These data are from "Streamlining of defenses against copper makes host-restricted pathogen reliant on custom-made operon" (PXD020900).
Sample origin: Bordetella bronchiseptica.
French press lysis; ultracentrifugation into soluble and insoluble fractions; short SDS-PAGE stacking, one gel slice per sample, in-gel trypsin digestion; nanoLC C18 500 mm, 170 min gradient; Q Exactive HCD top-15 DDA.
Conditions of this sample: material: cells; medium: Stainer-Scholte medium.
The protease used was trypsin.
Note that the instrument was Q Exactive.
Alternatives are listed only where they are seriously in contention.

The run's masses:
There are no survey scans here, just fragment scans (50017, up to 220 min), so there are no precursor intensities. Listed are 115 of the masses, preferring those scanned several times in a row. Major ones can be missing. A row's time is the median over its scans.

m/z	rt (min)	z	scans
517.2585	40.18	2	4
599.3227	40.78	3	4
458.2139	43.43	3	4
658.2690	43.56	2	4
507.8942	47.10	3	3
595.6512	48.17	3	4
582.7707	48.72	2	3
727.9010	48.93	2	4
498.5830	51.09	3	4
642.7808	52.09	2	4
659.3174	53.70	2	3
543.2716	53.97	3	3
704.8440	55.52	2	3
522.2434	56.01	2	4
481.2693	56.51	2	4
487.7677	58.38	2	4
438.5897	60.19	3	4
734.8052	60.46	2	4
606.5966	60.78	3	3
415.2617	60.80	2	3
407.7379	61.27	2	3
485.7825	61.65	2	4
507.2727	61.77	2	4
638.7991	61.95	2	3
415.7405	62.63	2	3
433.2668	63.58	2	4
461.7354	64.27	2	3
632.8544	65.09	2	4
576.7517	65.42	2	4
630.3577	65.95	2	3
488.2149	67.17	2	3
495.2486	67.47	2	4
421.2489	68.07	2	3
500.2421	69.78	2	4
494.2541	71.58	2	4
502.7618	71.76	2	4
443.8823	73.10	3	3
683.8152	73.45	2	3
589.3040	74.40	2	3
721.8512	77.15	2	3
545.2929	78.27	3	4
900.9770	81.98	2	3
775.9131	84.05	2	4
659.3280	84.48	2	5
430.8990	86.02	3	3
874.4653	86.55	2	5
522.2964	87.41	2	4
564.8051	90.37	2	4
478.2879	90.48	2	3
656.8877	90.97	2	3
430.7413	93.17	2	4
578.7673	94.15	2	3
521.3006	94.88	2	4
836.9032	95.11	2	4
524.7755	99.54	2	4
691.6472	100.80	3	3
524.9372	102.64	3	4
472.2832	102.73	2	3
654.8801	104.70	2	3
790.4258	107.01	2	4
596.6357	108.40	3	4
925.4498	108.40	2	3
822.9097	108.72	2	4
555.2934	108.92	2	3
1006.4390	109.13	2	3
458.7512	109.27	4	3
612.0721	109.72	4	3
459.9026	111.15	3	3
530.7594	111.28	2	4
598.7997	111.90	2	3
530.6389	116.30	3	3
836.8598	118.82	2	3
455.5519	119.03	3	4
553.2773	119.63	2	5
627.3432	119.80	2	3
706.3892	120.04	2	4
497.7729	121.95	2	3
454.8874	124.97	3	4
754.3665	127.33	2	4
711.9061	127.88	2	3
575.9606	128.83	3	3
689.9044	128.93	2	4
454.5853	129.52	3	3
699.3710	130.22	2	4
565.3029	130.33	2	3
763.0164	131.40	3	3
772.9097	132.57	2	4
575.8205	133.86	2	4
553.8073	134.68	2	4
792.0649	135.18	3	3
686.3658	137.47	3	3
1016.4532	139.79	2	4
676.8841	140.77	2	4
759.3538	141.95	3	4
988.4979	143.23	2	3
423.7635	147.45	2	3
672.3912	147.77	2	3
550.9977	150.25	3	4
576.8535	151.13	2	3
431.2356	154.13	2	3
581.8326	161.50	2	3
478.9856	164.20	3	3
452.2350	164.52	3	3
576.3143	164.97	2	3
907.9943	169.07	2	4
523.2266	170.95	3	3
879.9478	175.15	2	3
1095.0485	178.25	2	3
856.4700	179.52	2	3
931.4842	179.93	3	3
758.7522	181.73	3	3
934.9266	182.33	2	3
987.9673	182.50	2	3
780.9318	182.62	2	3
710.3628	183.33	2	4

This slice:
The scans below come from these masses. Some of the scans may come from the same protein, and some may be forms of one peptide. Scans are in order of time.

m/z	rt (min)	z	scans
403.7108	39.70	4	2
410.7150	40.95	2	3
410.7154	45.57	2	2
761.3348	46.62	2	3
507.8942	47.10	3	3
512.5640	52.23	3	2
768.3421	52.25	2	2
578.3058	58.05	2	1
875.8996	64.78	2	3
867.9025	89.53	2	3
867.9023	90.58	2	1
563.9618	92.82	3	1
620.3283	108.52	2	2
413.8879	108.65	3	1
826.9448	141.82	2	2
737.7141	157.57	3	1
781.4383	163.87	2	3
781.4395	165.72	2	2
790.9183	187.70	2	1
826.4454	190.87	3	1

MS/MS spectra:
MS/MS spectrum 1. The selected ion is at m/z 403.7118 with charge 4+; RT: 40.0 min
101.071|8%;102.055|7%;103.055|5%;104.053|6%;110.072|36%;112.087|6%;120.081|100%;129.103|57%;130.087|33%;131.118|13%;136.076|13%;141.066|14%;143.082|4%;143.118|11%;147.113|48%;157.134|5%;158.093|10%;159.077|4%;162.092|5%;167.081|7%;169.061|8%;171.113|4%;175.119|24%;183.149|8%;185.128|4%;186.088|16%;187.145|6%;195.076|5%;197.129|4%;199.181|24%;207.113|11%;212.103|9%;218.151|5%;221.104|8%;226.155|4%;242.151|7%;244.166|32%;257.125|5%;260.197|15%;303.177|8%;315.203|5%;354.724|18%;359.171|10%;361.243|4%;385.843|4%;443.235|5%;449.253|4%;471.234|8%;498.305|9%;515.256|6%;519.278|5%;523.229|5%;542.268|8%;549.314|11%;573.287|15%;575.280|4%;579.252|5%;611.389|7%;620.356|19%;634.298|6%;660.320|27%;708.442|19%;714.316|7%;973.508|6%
Peptide call: no reliable match

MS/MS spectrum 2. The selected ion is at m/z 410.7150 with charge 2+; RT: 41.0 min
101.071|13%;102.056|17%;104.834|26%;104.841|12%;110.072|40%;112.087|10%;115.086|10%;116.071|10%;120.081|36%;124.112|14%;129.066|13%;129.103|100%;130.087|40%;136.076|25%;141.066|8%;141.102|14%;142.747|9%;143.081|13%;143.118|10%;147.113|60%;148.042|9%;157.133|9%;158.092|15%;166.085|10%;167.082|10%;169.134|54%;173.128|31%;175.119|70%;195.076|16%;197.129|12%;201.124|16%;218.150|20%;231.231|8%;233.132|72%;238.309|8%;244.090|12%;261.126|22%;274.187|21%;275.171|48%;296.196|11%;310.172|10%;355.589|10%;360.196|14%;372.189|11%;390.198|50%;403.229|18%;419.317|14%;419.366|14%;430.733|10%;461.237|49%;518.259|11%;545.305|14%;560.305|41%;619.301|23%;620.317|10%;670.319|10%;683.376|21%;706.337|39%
Peptide call: M[Oxidation]LVAN[Deamidated]GAK
Confidence: 99%
From: KR domain protein (L490_1800, A0ABR4RD11)
Labelled peaks:
mz,ion
129.103,y1-H2O
130.087,y1-NH3
147.113,y1
197.129,b2-CH4SO
201.124,y2-NH3
218.150,y2
233.132,a2
261.126,b2
275.171,y3
296.196,b3-CH4SO
360.196,b3
372.189,y4-H2O
390.198,y4
461.237,y5
560.305,y6

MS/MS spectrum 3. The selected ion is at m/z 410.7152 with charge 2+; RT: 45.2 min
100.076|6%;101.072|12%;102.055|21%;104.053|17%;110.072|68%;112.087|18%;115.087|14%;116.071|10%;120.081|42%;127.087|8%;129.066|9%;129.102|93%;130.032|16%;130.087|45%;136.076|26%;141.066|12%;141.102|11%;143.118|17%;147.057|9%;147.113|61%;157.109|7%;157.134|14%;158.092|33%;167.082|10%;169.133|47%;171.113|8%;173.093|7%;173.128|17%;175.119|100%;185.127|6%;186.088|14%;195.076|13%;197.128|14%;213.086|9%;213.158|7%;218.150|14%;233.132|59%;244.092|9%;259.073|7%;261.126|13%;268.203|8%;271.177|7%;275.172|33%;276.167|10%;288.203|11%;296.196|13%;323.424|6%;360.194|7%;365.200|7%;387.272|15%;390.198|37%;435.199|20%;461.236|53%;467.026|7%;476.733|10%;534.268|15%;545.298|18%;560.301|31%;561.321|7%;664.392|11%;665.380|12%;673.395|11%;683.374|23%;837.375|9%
Same precursor as scan 2, but 4 min later. The peaks in common include scan 2's b2, b3, y1, y2, y3, y4, y5 and y6.
Peptide call: M[Oxidation]LVAN[Deamidated]GAK
Confidence: 99%
From: KR domain protein (L490_1800, A0ABR4RD11)
Labelled peaks:
mz,ion
104.053,imm(M)
129.102,y1-H2O
130.087,y1-NH3
147.113,y1
197.128,b2-CH4SO
218.150,y2
233.132,a2
244.092,internal-AN[Deamidated]G
261.126,b2
275.172,y3
296.196,b3-CH4SO
360.194,b3
390.198,y4
461.236,y5
560.301,y6
673.395,y7

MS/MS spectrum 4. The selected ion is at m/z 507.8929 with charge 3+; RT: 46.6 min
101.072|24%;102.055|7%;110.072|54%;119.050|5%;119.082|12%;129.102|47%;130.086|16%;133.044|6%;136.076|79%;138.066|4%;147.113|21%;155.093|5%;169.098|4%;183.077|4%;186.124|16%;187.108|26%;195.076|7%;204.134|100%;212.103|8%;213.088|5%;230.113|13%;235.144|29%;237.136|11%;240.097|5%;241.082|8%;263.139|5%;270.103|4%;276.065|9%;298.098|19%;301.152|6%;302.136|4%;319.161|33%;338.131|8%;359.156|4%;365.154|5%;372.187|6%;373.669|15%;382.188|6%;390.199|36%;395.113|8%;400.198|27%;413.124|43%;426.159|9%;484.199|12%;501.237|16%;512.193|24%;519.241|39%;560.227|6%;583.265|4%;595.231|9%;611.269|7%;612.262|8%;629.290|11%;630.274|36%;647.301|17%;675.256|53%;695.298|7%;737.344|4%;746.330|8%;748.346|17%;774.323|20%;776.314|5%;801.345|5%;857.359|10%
Peptide call: YVHC[Carbamidomethyl]DVTQEADGK
Confidence: 99%
From: KR domain protein (L490_1800, A0ABR4RD11)
Labelled peaks:
mz,ion
101.072,imm(Q)
102.055,imm(E)
110.072,imm(H)
129.102,y1-H2O
130.086,y1-NH3
133.044,imm(C(cam))
136.076,imm(Y)
147.113,y1
186.124,y2-H2O
187.108,y2-NH3
204.134,y2
212.103,internal-TQ-H2O
230.113,internal-TQ
235.144,a2
237.136,internal-VH
263.139,b2
270.103,internal-HC[Carbamidomethyl]-CO
276.065,internal-C[Carbamidomethyl]D
298.098,internal-HC[Carbamidomethyl]
301.152,y3-H2O
302.136,y3-NH3
319.161,y3
338.131,b5²⁺
359.156,internal-TQE
372.187,y4-H2O
382.188,b3-H2O
390.199,y4
400.198,b3
413.124,internal-HC[Carbamidomethyl]D
512.193,internal-VHC[Carbamidomethyl]D
519.241,y5
560.227,b4
629.290,y6-H2O
630.274,y11²⁺
647.301,y6
675.256,b5
746.330,a6
748.346,y7
774.323,b6
857.359,b7-H2O

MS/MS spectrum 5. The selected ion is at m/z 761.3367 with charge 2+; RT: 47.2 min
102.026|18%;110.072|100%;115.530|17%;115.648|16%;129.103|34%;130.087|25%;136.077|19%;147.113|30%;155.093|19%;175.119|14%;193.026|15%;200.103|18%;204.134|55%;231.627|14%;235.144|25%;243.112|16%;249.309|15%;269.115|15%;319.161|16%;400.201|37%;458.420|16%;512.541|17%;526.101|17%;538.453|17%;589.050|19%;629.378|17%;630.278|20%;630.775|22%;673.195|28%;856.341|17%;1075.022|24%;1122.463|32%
Same neutral mass as scan 4, in a different charge state. Shared peaks include that scan's b3, y1, y2, y3 and y11²⁺.
Peptide call: YVHC[Carbamidomethyl]DVTQEADGK
Confidence: 90%
From: KR domain protein (L490_1800, A0ABR4RD11)
Labelled peaks:
mz,ion
110.072,imm(H)
129.103,y1-H2O
130.087,y1-NH3
136.077,imm(Y)
147.113,y1
204.134,y2
235.144,a2
319.161,y3
400.201,b3
630.278,y11²⁺
630.775,y11²⁺ isotope
1122.463,y10

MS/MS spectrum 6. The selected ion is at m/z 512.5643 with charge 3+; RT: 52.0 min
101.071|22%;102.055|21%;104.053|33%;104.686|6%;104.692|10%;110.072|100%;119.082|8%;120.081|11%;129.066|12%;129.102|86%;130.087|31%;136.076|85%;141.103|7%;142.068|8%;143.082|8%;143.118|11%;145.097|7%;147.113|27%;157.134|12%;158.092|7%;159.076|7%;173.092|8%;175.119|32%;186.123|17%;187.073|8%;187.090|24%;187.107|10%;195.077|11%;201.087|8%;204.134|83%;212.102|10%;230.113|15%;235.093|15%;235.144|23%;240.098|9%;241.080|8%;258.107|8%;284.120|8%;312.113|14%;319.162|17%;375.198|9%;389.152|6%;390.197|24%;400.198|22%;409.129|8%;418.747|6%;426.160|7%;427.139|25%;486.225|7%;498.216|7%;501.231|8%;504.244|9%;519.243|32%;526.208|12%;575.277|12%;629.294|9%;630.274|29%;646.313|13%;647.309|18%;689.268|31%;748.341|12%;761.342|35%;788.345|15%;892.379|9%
Relative to scan 5, this peptide measures about 14.01 Da heavier. Shared peaks include that scan's b3, y1, y2 and y3.
Peptide call: YVHC[Propionamide]DVTQEADGK
Confidence: 70%
From: KR domain protein (L490_1800, A0ABR4RD11), if the peptide is right
Labelled peaks:
mz,ion
101.071,imm(Q)
102.055,imm(E)
110.072,imm(H)
129.102,y1-H2O
130.087,y1-NH3
136.076,imm(Y)
147.113,y1
159.076,internal-AD-CO
173.092,internal-EA-CO
186.123,y2-H2O
187.073,internal-AD
187.090,y4-NH3²⁺
187.107,y2-NH3
201.087,internal-EA
204.134,y2
212.102,internal-TQ-H2O
230.113,internal-TQ
235.144,a2
240.098,internal-QE-H2O
258.107,internal-QE
284.120,internal-HC[Propionamide]-CO
312.113,internal-HC[Propionamide]
319.162,y3
389.152,internal-C[Propionamide]DV
390.197,y4
400.198,b3
427.139,internal-HC[Propionamide]D
501.231,y5-H2O
519.243,y5
526.208,internal-VHC[Propionamide]D
629.294,y6-H2O
630.274,y6-NH3
647.309,y6
689.268,b5
748.341,y7
788.345,b6

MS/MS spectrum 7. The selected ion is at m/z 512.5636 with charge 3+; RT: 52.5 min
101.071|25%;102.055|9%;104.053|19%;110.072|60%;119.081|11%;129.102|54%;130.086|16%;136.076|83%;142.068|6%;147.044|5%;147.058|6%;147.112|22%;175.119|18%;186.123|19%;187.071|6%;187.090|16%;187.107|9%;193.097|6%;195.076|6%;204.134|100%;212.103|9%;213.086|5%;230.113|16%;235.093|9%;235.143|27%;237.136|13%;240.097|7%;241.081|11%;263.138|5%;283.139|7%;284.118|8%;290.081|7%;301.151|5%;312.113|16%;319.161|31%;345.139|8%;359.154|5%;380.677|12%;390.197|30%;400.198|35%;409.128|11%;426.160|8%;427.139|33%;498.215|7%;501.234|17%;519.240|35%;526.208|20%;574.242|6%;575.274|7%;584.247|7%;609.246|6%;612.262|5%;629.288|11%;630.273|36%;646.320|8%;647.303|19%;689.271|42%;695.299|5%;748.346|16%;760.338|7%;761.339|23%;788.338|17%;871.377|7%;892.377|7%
Relative to scan 5, the neutral mass is about 14.01 Da heavier. Recurring here: that scan's b3, y1, y2 and y3.
Peptide call: YVHC[Propionamide]DVTQEADGK
Confidence: 90%
From: KR domain protein (L490_1800, A0ABR4RD11)
Labelled peaks:
mz,ion
101.071,imm(Q)
102.055,imm(E)
110.072,imm(H)
129.102,y1-H2O
130.086,y1-NH3
136.076,imm(Y)
147.112,y1
186.123,y2-H2O
187.071,internal-AD
187.090,y4-NH3²⁺
187.107,y2-NH3
204.134,y2
212.103,internal-TQ-H2O
230.113,internal-TQ
235.143,a2
237.136,internal-VH
263.138,b2
284.118,internal-HC[Propionamide]-CO
290.081,internal-C[Propionamide]D
301.151,y3-H2O
312.113,internal-HC[Propionamide]
319.161,y3
345.139,b5²⁺
359.154,internal-TQE
390.197,y4
400.198,b3
427.139,internal-HC[Propionamide]D
501.234,y5-H2O
519.240,y5
526.208,internal-VHC[Propionamide]D
574.242,b4
629.288,y6-H2O
630.273,y6-NH3
647.303,y6
689.271,b5
748.346,y7
760.338,a6
788.338,b6
871.377,b7-H2O

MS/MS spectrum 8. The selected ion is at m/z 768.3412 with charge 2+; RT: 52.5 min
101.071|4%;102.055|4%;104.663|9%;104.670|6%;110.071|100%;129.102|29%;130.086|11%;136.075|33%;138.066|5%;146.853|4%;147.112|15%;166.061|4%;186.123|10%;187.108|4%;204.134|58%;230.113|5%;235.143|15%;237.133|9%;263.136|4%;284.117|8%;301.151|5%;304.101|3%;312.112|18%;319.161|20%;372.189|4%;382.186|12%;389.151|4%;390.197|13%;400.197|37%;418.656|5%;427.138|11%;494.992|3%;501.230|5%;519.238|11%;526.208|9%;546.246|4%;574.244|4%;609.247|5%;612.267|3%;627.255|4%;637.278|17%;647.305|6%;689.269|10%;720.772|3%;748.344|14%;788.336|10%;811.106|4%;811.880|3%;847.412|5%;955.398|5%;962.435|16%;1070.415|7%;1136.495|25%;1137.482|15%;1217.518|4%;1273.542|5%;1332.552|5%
The same neutral mass as scan 7, at another charge and at about the same time. Recurring here: that scan's b6, y1, y2, y3, y4, y5, y6 and y7.
Peptide call: YVHC[Propionamide]DVTQEADGK
Confidence: 90%
From: KR domain protein (L490_1800, A0ABR4RD11)
Labelled peaks:
mz,ion
101.071,imm(Q)
102.055,imm(E)
110.071,imm(H)
129.102,y1-H2O
130.086,y1-NH3
136.075,imm(Y)
147.112,y1
186.123,y2-H2O
187.108,y2-NH3
204.134,y2
230.113,internal-TQ
235.143,a2
237.133,internal-VH
263.136,b2
284.117,internal-HC[Propionamide]-CO
301.151,y3-H2O
312.112,internal-HC[Propionamide]
319.161,y3
372.189,y4-H2O
382.186,b3-H2O
389.151,internal-C[Propionamide]DV
390.197,y4
400.197,b3
427.138,internal-HC[Propionamide]D
501.230,y5-H2O
519.238,y5
526.208,internal-VHC[Propionamide]D
546.246,a4
574.244,b4
637.278,y11²⁺
647.305,y6
689.269,b5
748.344,y7
788.336,b6
847.412,y8
962.435,y9
1136.495,y10
1217.518,b10
1273.542,y11
1332.552,b11

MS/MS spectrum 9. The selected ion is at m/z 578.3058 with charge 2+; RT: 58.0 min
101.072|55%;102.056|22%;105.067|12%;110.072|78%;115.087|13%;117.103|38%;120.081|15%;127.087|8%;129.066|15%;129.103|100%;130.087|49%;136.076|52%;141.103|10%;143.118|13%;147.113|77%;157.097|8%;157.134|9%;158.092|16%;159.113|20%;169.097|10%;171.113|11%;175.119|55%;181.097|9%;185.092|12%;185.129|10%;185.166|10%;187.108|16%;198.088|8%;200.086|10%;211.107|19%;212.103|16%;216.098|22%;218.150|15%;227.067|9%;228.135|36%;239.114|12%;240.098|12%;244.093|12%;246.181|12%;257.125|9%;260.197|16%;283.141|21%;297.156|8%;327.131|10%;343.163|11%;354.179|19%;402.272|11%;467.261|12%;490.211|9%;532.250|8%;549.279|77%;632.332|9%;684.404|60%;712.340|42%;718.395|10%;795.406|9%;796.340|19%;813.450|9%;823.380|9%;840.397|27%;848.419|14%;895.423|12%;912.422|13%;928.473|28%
Peptide call: VQDEPGQALAK
Confidence: 99%
From: KR domain protein (L490_1800, A0ABR4RD11)
Labelled peaks:
mz,ion
101.072,imm(Q)
102.056,imm(E)
129.103,y1-H2O
130.087,y1-NH3
147.113,y1
211.107,b2-NH3
218.150,y2
228.135,b2
257.125,internal-GQA
283.141,internal-PGQ
343.163,b3
354.179,internal-PGQA
402.272,y4
467.261,internal-PGQAL
684.404,y7
813.450,y8
928.473,y9

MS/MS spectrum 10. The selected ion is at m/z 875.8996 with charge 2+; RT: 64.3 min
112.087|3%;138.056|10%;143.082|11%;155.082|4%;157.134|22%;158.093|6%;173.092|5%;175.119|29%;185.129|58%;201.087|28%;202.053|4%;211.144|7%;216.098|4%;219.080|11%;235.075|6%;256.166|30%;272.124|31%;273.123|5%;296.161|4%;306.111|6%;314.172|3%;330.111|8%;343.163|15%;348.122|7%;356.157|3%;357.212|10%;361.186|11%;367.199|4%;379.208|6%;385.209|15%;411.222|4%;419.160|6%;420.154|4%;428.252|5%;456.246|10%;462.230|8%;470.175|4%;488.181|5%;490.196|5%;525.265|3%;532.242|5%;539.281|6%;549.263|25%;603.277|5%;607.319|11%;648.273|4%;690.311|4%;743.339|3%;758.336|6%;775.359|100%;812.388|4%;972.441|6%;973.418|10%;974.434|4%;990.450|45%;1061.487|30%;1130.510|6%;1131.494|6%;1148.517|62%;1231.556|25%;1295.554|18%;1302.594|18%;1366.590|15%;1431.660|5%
Peptide call: LAAEAM[Oxidation]SANTPESTGER
Confidence: 99%
From: KR domain protein (L490_1800, A0ABR4RD11)
Labelled peaks:
mz,ion
112.087,imm(R-NH3)
143.082,internal-AA
157.134,a2
158.093,y1-NH3
173.092,internal-AE-CO
175.119,y1
185.129,b2
201.087,internal-AE
216.098,internal-NT
219.080,internal-AM[Oxidation]
235.075,internal-M[Oxidation]S
256.166,b3
272.124,internal-AAE
306.111,internal-AM[Oxidation]S
330.111,internal-EAM[Oxidation]-H2O
343.163,internal-AAEA
348.122,internal-EAM[Oxidation]
357.212,a4
361.186,y3
367.199,b4-H2O
385.209,b4
419.160,internal-AEAM[Oxidation]
420.154,internal-M[Oxidation]SAN
428.252,a5
456.246,b5
462.230,y4
532.242,y5-NH3
539.281,b6-CH4SO
549.263,y5
603.277,b6
690.311,b7
743.339,b8-H2O
758.336,y7-NH3
775.359,y7
972.441,y9-H2O
973.418,y9-NH3
990.450,y9
1061.487,y10
1130.510,y11-H2O
1131.494,y11-NH3
1148.517,y11
1231.556,y12-CH4SO
1295.554,y12
1302.594,y13-CH4SO
1366.590,y13

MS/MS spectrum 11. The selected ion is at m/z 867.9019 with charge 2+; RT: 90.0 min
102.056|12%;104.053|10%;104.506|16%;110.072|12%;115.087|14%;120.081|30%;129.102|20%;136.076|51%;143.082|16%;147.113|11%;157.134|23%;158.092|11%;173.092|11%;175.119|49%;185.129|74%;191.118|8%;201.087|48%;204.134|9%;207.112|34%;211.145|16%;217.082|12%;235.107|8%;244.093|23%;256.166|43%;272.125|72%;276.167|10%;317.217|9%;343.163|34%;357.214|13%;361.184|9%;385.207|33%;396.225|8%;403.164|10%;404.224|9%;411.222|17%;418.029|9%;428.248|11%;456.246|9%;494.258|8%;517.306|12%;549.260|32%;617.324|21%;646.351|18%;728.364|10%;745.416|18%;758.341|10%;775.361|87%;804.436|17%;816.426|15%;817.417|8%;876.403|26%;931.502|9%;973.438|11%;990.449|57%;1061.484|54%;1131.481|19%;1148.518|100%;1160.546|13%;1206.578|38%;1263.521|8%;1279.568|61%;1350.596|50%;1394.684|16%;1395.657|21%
Relative to scan 10, this peptide measures about 16.00 Da lighter. Recurring here: that scan's b5, y1, y3, y5, y7, y9, y10 and y11. Shifted by that mass: that scan's y12 to 1279.568, y13 to 1350.596.
Peptide call: LAAEAMSANTPESTGER
Confidence: 99%
From: KR domain protein (L490_1800, A0ABR4RD11)
Labelled peaks:
mz,ion
102.056,imm(E)
104.053,imm(M)
115.087,internal-AA-CO
143.082,internal-AA
157.134,a2
158.092,y1-NH3
173.092,internal-AE-CO
175.119,y1
185.129,b2
201.087,internal-AE
217.082,internal-ES
256.166,b3
272.125,internal-AAE
343.163,internal-AAEA
357.214,a4
361.184,y3
385.207,b4
403.164,internal-AEAM
428.248,a5
456.246,b5
549.260,y5
775.361,y7
876.403,y8
990.449,y9
1061.484,y10
1131.481,y11-NH3
1148.518,y11
1279.568,y12
1350.596,y13

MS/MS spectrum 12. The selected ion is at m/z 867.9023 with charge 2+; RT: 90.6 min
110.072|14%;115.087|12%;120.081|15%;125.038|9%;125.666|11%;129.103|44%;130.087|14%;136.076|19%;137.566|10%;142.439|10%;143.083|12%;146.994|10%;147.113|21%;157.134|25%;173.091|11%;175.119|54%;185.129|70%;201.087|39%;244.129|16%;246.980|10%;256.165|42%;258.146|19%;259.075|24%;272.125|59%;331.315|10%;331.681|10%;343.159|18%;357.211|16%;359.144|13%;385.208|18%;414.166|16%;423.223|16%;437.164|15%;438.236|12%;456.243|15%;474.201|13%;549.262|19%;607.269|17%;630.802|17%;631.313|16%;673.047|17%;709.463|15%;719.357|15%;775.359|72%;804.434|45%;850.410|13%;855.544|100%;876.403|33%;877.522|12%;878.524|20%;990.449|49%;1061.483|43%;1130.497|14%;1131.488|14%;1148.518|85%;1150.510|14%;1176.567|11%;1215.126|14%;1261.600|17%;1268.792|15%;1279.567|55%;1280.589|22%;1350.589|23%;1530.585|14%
The same precursor as scan 11. The peaks in common include that scan's y5, y7, y8, y9, y10, y11, y12 and y13.
Peptide call: LAAEAMSANTPESTGER
Confidence: 99%
From: KR domain protein (L490_1800, A0ABR4RD11)
Labelled peaks:
mz,ion
115.087,internal-AA-CO
143.083,internal-AA
157.134,a2
173.091,internal-AE-CO
175.119,y1
185.129,b2
201.087,internal-AE
256.165,b3
272.125,internal-AAE
343.159,internal-AAEA
357.211,a4
385.208,b4
438.236,b5-H2O
456.243,b5
549.262,y5
775.359,y7
876.403,y8
990.449,y9
1061.483,y10
1130.497,y11-H2O
1131.488,y11-NH3
1148.518,y11
1279.567,y12
1350.589,y13

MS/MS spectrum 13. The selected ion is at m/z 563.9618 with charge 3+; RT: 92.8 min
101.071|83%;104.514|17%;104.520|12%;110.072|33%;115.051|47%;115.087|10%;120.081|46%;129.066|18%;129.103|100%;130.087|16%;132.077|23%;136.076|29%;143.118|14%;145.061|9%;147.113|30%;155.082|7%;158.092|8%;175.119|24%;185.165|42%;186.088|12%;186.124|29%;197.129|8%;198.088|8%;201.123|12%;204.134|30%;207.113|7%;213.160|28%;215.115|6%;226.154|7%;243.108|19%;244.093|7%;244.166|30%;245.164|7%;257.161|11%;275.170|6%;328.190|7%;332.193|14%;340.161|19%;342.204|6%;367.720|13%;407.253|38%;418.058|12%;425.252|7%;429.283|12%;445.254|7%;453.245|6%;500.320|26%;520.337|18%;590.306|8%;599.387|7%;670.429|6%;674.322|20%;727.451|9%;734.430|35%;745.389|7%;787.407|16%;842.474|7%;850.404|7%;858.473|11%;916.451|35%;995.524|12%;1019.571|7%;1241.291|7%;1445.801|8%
Peptide call: GGQPGGQIHLQGDLGAGK
Confidence: 99%
From: tRNA threonylcarbamoyladenosine biosynthesis protein TsaE (BB4055, A0A0H3LYI6)
Labelled peaks:
mz,ion
101.071,imm(Q)
110.072,imm(H)
115.051,b2
129.103,y1-H2O
130.087,y1-NH3
147.113,y1
186.088,internal-GAG
186.124,y2-H2O
204.134,y2
215.115,a3
243.108,b3
257.161,y3-H2O
275.170,y3
332.193,y4
340.161,b4
453.245,internal-PGGQI
590.306,internal-PGGQIH
745.389,y8
858.473,y9
995.524,y10
Apparently also in the isolation window: RLHLVDLNGAVAGKPK/3 at m/z 563.34, with y2 244.166, b3 407.253, y4 429.283, y5 500.320, b4 520.337, y6 599.387, y7 670.429, y8 727.451, b6 734.430

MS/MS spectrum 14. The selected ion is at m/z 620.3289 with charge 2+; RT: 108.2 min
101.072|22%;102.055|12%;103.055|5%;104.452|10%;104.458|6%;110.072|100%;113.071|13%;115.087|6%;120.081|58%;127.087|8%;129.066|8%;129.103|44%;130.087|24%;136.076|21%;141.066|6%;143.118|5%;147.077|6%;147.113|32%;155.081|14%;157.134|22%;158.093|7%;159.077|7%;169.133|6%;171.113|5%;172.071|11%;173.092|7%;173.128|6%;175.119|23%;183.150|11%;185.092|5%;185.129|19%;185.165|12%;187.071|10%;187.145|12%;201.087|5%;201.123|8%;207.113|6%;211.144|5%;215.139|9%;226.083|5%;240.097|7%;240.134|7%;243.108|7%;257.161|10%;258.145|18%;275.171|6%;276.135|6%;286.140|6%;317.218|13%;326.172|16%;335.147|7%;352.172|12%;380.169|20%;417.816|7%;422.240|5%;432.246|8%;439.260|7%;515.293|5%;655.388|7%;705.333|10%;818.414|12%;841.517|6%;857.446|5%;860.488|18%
Peptide call: NGAHPLDLFQK
Confidence: 99%
From: KR domain protein (L490_1800, A0ABR4RD11)
Labelled peaks:
mz,ion
101.072,imm(Q)
110.072,imm(H)
120.081,imm(F)
129.103,y1-H2O
130.087,y1-NH3
147.113,y1
172.071,b2
226.083,b3-NH3
243.108,b3
257.161,y2-H2O
258.145,y2-NH3
275.171,y2
326.172,internal-PLD
352.172,a4
380.169,b4
422.240,y3
705.333,b7
818.414,b8
860.488,y7

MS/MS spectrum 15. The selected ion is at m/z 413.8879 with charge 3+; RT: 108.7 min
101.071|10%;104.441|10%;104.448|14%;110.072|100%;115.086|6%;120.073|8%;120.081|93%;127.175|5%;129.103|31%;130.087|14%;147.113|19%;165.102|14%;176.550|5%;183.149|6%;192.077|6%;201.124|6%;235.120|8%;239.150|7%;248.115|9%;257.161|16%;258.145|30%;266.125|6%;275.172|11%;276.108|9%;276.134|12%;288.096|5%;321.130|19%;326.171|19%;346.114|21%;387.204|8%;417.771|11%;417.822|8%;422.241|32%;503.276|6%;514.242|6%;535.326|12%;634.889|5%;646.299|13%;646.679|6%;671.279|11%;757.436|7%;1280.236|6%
The same neutral mass as scan 14, at another charge and at about the same time. Recurring here: scan 14's y1, y2 and y3.
Peptide call: NGAHPLDLFQK
Confidence: 90%
From: KR domain protein (L490_1800, A0ABR4RD11)
Labelled peaks:
mz,ion
101.071,imm(Q)
110.072,imm(H)
120.081,imm(F)
129.103,y1-H2O
130.087,y1-NH3
147.113,y1
235.120,internal-HP
257.161,y2-H2O
258.145,y2-NH3
266.125,internal-GAH
275.172,y2
276.134,internal-FQ
326.171,internal-PLD
422.241,y3
535.326,y4

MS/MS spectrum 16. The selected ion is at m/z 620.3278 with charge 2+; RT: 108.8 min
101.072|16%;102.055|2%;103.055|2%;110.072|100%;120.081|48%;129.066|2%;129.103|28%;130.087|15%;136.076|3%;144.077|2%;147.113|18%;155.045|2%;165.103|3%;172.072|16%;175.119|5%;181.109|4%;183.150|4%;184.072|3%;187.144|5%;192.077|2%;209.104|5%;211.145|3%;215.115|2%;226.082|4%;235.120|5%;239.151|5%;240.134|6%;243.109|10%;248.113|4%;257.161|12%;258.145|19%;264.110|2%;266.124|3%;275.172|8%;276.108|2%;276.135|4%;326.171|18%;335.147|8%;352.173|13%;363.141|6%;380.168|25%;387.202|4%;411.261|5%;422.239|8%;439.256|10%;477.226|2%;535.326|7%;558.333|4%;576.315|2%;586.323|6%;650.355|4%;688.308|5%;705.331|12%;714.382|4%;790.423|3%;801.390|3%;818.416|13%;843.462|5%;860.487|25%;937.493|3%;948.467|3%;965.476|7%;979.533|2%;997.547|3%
The same neutral mass as scan 15, in a different charge state and at about the same time. The peaks in common include that scan's y1, y2, y3 and y4.
Peptide call: NGAHPLDLFQK
Confidence: 99%
From: KR domain protein (L490_1800, A0ABR4RD11)
Labelled peaks:
mz,ion
101.072,imm(Q)
110.072,imm(H)
120.081,imm(F)
129.066,internal-GA
129.103,y1-H2O
130.087,y1-NH3
144.077,a2
147.113,y1
155.045,b2-NH3
172.072,b2
181.109,internal-AH-CO
183.150,internal-PL-CO
209.104,internal-AH
211.145,internal-PL
215.115,a3
226.082,b3-NH3
235.120,internal-HP
243.109,b3
257.161,y2-H2O
258.145,y2-NH3
266.124,internal-GAH
275.172,y2
276.135,internal-FQ
326.171,internal-PLD
352.173,a4
363.141,b4-NH3
380.168,b4
422.239,y3
439.256,internal-PLDL
477.226,b5
535.326,y4
586.323,internal-PLDLF
650.355,y5
688.308,b7-NH3
705.331,b7
714.382,internal-PLDLFQ
790.423,a8
801.390,b8-NH3
818.416,b8
843.462,y7-NH3
860.487,y7
937.493,a9
948.467,b9-NH3
965.476,b9
979.533,y8-H2O
997.547,y8

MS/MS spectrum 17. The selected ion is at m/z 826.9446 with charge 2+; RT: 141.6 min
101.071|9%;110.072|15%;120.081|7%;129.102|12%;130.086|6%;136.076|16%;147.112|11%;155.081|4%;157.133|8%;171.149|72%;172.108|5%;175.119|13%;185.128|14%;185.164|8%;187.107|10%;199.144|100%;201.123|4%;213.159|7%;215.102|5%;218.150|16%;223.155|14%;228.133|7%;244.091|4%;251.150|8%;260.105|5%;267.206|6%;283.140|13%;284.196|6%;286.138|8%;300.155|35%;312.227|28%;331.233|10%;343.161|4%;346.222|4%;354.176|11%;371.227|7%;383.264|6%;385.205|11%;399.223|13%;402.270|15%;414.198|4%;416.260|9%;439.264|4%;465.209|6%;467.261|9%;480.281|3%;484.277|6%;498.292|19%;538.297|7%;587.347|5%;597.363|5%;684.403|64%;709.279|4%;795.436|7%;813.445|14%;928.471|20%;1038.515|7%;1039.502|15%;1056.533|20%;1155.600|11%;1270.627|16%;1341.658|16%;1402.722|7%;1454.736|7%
Against scan 9, this peptide measures about 497.28 Da heavier. The peaks in common include that scan's y1, y2, y4, y7, y8 and y9.
Peptide call: VVIADVQDEPGQALAK
Confidence: 99%
From: KR domain protein (L490_1800, A0ABR4RD11)
Labelled peaks:
mz,ion
101.071,imm(Q)
129.102,y1-H2O
130.086,y1-NH3
147.112,y1
155.081,internal-PG
157.133,internal-IA-CO
171.149,a2
185.128,internal-IA
185.164,internal-VI-CO
187.107,internal-DV-CO
199.144,b2
201.123,y2-NH3
213.159,internal-VI
215.102,internal-DV
218.150,y2
228.133,internal-VQ
244.091,internal-QD
283.140,internal-PGQ
284.196,internal-VIA
286.138,internal-ADV
300.155,internal-IAD
312.227,b3
331.233,y3
343.161,internal-DVQ
354.176,internal-PGQA
383.264,b4
399.223,internal-VIAD
402.270,y4
414.198,internal-ADVQ
467.261,internal-PGQAL
480.281,b5-H2O
498.292,b5
538.297,internal-PGQALA
587.347,y6
597.363,b6
684.403,y7
795.436,y8-H2O
813.445,y8
928.471,y9
1038.515,y10-H2O
1039.502,y10-NH3
1056.533,y10
1155.600,y11
1270.627,y12
1341.658,y13
1454.736,y14

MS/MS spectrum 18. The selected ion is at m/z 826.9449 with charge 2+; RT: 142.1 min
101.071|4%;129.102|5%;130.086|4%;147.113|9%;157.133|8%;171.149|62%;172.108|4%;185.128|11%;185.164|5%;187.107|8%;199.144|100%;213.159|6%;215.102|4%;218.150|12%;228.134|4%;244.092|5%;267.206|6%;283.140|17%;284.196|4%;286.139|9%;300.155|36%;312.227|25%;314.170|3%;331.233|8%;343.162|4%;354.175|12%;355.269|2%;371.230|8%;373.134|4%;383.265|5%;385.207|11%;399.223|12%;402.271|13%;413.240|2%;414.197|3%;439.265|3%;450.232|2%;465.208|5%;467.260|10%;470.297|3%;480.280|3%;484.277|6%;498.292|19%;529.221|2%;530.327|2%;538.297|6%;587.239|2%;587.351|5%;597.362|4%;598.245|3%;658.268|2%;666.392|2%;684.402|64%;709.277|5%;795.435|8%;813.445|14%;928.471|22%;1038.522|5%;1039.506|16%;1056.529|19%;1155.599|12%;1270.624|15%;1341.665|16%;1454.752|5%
The same precursor as scan 17. The peaks in common include scan 17's y7, y8, y9, y10, y11, y12, y13 and y14.
Peptide call: VVIADVQDEPGQALAK
Confidence: 99%
From: KR domain protein (L490_1800, A0ABR4RD11)
Labelled peaks:
mz,ion
101.071,imm(Q)
129.102,y1-H2O
130.086,y1-NH3
147.113,y1
157.133,internal-IA-CO
171.149,a2
185.128,internal-IA
185.164,internal-VI-CO
187.107,internal-DV-CO
199.144,b2
213.159,internal-VI
215.102,internal-DV
218.150,y2
228.134,internal-VQ
244.092,internal-QD
283.140,internal-PGQ
284.196,internal-VIA
286.139,internal-ADV
300.155,internal-IAD
312.227,b3
331.233,y3
343.162,internal-DVQ
354.175,internal-PGQA
355.269,a4
373.134,internal-QDE
383.265,b4
399.223,internal-VIAD
402.271,y4
414.197,internal-ADVQ
467.260,internal-PGQAL
470.297,a5
480.280,b5-H2O
498.292,b5
530.327,y5
538.297,internal-PGQALA
587.351,y6
597.362,b6
684.402,y7
795.435,y8-H2O
813.445,y8
928.471,y9
1038.522,y10-H2O
1039.506,y10-NH3
1056.529,y10
1155.599,y11
1270.624,y12
1341.665,y13
1454.752,y14

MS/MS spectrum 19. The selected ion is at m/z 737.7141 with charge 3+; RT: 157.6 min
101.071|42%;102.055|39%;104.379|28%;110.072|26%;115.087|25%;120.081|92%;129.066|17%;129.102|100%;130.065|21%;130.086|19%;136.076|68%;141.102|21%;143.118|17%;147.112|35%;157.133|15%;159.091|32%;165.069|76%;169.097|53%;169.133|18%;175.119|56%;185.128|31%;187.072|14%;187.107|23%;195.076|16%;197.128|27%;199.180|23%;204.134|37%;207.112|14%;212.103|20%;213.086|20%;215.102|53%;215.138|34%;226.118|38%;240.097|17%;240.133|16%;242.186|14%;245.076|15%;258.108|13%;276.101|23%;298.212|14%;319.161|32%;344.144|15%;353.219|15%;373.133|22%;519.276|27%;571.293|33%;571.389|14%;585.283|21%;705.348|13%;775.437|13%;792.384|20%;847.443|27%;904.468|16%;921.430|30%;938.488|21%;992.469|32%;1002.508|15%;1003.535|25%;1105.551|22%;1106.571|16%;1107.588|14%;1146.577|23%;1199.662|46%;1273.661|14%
Peptide call: VDEQLKPQPALAESWTVDGK
Confidence: 99%
From: ABC transporter, substrate-binding protein, family 5 (L490_4837, A0ABR4RG43)
Labelled peaks:
mz,ion
101.071,imm(Q)
102.055,imm(E)
129.102,y1-H2O
130.086,y1-NH3
147.112,y1
159.091,imm(W)
187.107,a2
204.134,y2
215.102,b2
319.161,y3
344.144,b3
353.219,internal-PALA
373.133,internal-DEQ
519.276,y5
585.283,b5
705.348,y6
792.384,y7
921.430,y8
938.488,b8
992.469,y9
1105.551,y10
1106.571,b10
1273.661,y12

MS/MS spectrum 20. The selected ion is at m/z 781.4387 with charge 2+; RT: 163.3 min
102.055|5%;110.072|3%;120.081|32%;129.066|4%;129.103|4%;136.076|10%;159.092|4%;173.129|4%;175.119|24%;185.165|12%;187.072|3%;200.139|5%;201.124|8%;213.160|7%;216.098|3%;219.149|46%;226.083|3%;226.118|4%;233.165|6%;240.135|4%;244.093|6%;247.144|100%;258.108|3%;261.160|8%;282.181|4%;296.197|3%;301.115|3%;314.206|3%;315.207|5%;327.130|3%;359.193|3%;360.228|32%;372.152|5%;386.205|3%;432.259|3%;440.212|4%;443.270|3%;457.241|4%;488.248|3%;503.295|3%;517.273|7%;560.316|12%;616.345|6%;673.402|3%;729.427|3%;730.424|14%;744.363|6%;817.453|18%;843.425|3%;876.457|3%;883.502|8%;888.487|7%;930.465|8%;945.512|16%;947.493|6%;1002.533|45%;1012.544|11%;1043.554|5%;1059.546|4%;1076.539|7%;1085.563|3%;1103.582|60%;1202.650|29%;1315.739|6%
Peptide call: VFIVTGGASGLGAGTVR
Confidence: 99%
From: KR domain protein (L490_1800, A0ABR4RD11)
Labelled peaks:
mz,ion
120.081,imm(F)
129.066,internal-GA
173.129,internal-VT-CO
175.119,y1
185.165,internal-IV-CO
201.124,internal-VT
213.160,internal-IV
216.098,internal-TGG
219.149,a2
233.165,internal-FI-CO
247.144,b2
261.160,internal-FI
296.197,internal-IVT-H2O
314.206,internal-IVT
360.228,b3
432.259,y4
503.295,y5
560.316,y6
673.402,y7
730.424,y8
817.453,y9
888.487,y10
945.512,y11
1002.533,y12
1085.563,y13-H2O
1103.582,y13
1202.650,y14
1315.739,y15

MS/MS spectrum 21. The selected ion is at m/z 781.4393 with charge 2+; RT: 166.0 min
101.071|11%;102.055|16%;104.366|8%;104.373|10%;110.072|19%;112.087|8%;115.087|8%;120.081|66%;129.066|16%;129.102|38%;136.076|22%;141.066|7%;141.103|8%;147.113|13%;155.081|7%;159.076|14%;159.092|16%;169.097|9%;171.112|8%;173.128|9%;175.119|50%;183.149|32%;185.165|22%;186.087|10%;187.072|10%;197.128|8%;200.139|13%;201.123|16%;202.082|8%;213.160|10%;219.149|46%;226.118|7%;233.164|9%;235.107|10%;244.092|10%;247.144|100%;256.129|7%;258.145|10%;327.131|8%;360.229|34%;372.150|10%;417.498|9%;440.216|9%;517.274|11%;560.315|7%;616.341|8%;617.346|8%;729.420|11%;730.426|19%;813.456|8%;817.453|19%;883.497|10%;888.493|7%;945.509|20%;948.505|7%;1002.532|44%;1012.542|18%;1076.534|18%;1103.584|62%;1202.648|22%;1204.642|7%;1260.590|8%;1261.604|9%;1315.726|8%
Same precursor as scan 20, but 3 min later. Shared peaks include that scan's y8, y9, y10, y11, y12, y13, y14 and y15.
Peptide call: VFIVTGGASGLGAGTVR
Confidence: 99%
From: KR domain protein (L490_1800, A0ABR4RD11)
Labelled peaks:
mz,ion
112.087,imm(R-NH3)
120.081,imm(F)
141.066,internal-TG-H2O
159.076,internal-TG
171.112,internal-GL
173.128,internal-VT-CO
175.119,y1
185.165,internal-IV-CO
186.087,internal-GGA
201.123,internal-VT
213.160,internal-IV
219.149,a2
247.144,b2
258.145,internal-VTG
360.229,b3
560.315,y6
730.426,y8
817.453,y9
888.493,y10
945.509,y11
1002.532,y12
1103.584,y13
1202.648,y14
1315.726,y15
Apparently also in the isolation window: AGENIEAM[Oxidation]IVNIDR/2 at m/z 780.89, with b2 129.066, b4 372.150, y4 517.274, y5 616.341, y9 1076.534

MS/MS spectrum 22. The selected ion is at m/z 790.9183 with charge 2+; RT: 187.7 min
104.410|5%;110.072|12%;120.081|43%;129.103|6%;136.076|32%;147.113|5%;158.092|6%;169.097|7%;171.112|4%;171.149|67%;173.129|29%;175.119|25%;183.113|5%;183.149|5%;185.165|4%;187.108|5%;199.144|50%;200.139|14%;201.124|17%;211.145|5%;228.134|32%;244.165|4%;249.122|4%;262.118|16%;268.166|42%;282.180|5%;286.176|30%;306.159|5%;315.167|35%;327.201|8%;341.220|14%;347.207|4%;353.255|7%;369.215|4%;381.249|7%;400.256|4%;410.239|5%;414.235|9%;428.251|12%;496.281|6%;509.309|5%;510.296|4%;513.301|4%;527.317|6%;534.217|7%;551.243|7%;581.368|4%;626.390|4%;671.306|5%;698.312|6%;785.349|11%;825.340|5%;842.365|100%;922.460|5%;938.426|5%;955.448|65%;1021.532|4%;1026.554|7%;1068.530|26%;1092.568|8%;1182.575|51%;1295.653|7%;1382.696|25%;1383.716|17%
Peptide call: VVSINLIGSFNMMR
Confidence: 99%
From: KR domain protein (L490_1800, A0ABR4RD11)
Labelled peaks:
mz,ion
120.081,imm(F)
158.092,y1-NH3
169.097,internal-VS-H2O
171.112,internal-IG
171.149,a2
173.129,internal-SI-CO
175.119,y1
183.113,internal-SI-H2O
187.108,internal-VS
199.144,b2
200.139,internal-IN-CO
201.124,internal-SI
228.134,internal-IN
262.118,internal-FN
268.166,b3-H2O
286.176,b3
306.159,y2
315.167,internal-SIN
341.220,internal-INL
381.249,b4-H2O
414.235,internal-VSIN
428.251,internal-SINL
496.281,b5-NH3
513.301,b5
534.217,y4-NH3
551.243,y4
626.390,b6
698.312,y5
785.349,y6
825.340,y7-NH3
842.365,y7
938.426,y8-NH3
955.448,y8
1068.530,y9
1182.575,y10
1295.653,y11
1382.696,y12

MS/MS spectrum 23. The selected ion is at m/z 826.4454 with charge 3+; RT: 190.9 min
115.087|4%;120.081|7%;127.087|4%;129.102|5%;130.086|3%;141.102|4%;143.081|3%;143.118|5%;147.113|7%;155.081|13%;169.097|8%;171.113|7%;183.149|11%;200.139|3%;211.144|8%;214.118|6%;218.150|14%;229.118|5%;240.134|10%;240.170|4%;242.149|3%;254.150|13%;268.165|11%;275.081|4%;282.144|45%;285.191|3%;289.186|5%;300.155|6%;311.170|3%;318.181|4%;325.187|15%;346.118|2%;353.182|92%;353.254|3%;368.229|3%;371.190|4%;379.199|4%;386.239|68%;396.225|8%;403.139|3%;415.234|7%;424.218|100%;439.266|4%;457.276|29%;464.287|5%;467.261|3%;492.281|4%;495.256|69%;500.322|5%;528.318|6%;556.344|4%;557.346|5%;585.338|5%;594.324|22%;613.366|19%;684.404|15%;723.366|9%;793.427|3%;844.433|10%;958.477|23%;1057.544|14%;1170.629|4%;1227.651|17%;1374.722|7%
Peptide call: [Gln->pyro-Glu]-QAVAAAVELGPLFGLVNC[Carbamidomethyl]AGVAPAAK
Confidence: 99%
From: KR domain protein (L490_1800, A0ABR4RD11)
Labelled peaks:
mz,ion
115.087,internal-AA-CO
120.081,imm(F)
129.102,y1-H2O
130.086,y1-NH3
141.102,internal-AP-CO
143.081,internal-AA
143.118,internal-AV-CO
147.113,y1
155.081,a2
169.097,internal-AP
171.113,internal-AV
183.149,internal-PL-CO
200.139,y2-H2O
211.144,internal-PL
214.118,internal-VN
218.150,y2
229.118,internal-VE
240.134,internal-APA
242.149,internal-AVA
254.150,a3
268.165,internal-LGP
275.081,internal-NC[Carbamidomethyl]
282.144,b3
289.186,y3
300.155,internal-AVE
311.170,internal-APAA
318.181,internal-LFG
325.187,a4
346.118,internal-NC[Carbamidomethyl]A
353.182,b4
368.229,y4-H2O
371.190,internal-AAVE
386.239,y4
396.225,a5
403.139,internal-NC[Carbamidomethyl]AG
415.234,internal-GPLF
424.218,b5
457.276,y5
467.261,a6
495.256,b6
528.318,internal-PLFGL
556.344,y6
594.324,b7
613.366,y7
684.404,y8
723.366,b8
844.433,y9
958.477,y10
1057.544,y11
1170.629,y12
1227.651,y13
1374.722,y14

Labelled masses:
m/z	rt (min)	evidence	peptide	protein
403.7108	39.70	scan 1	no label	-
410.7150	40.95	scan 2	M[Oxidation]LVAN[Deamidated]GAK	KR domain protein (A0ABR4RD11)
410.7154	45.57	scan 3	M[Oxidation]LVAN[Deamidated]GAK	KR domain protein (A0ABR4RD11)
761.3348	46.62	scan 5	YVHC[Carbamidomethyl]DVTQEADGK	KR domain protein (A0ABR4RD11)
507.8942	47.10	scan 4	YVHC[Carbamidomethyl]DVTQEADGK	KR domain protein (A0ABR4RD11)
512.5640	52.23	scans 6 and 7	YVHC[Propionamide]DVTQEADGK	KR domain protein (A0ABR4RD11)
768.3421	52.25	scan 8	YVHC[Propionamide]DVTQEADGK	KR domain protein (A0ABR4RD11)
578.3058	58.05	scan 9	VQDEPGQALAK	KR domain protein (A0ABR4RD11)
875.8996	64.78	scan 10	LAAEAM[Oxidation]SANTPESTGER	KR domain protein (A0ABR4RD11)
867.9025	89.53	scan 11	LAAEAMSANTPESTGER	KR domain protein (A0ABR4RD11)
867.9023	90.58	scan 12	LAAEAMSANTPESTGER	KR domain protein (A0ABR4RD11)
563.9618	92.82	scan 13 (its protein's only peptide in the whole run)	GGQPGGQIHLQGDLGAGK	tRNA threonylcarbamoyladenosine biosynthesis protein TsaE (A0A0H3LYI6) (rests on one peptide)
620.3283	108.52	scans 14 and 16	NGAHPLDLFQK	KR domain protein (A0ABR4RD11)
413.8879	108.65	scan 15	NGAHPLDLFQK	KR domain protein (A0ABR4RD11)
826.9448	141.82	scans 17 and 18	VVIADVQDEPGQALAK	KR domain protein (A0ABR4RD11)
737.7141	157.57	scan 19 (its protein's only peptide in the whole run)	VDEQLKPQPALAESWTVDGK	ABC transporter, substrate-binding protein, family 5 (A0ABR4RG43) (rests on one peptide)
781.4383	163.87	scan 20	VFIVTGGASGLGAGTVR	KR domain protein (A0ABR4RD11)
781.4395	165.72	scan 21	VFIVTGGASGLGAGTVR	KR domain protein (A0ABR4RD11)
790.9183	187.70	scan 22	VVSINLIGSFNMMR	KR domain protein (A0ABR4RD11)
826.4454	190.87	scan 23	[Gln->pyro-Glu]-QAVAAAVELGPLFGLVNC[Carbamidomethyl]AGVAPAAK	KR domain protein (A0ABR4RD11)

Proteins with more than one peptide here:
- Scans 2, 3, 4, 5, 7, 8, 9, 10, 11, 12, 14, 15, 16, 17, 18, 20, 21, 22 and 23: 9 peptides of KR domain protein (L490_1800, A0ABR4RD11). These scans cover residues 7-47, 53-91 and 96-137 of its 252 residues. Scan 6 may belong here too.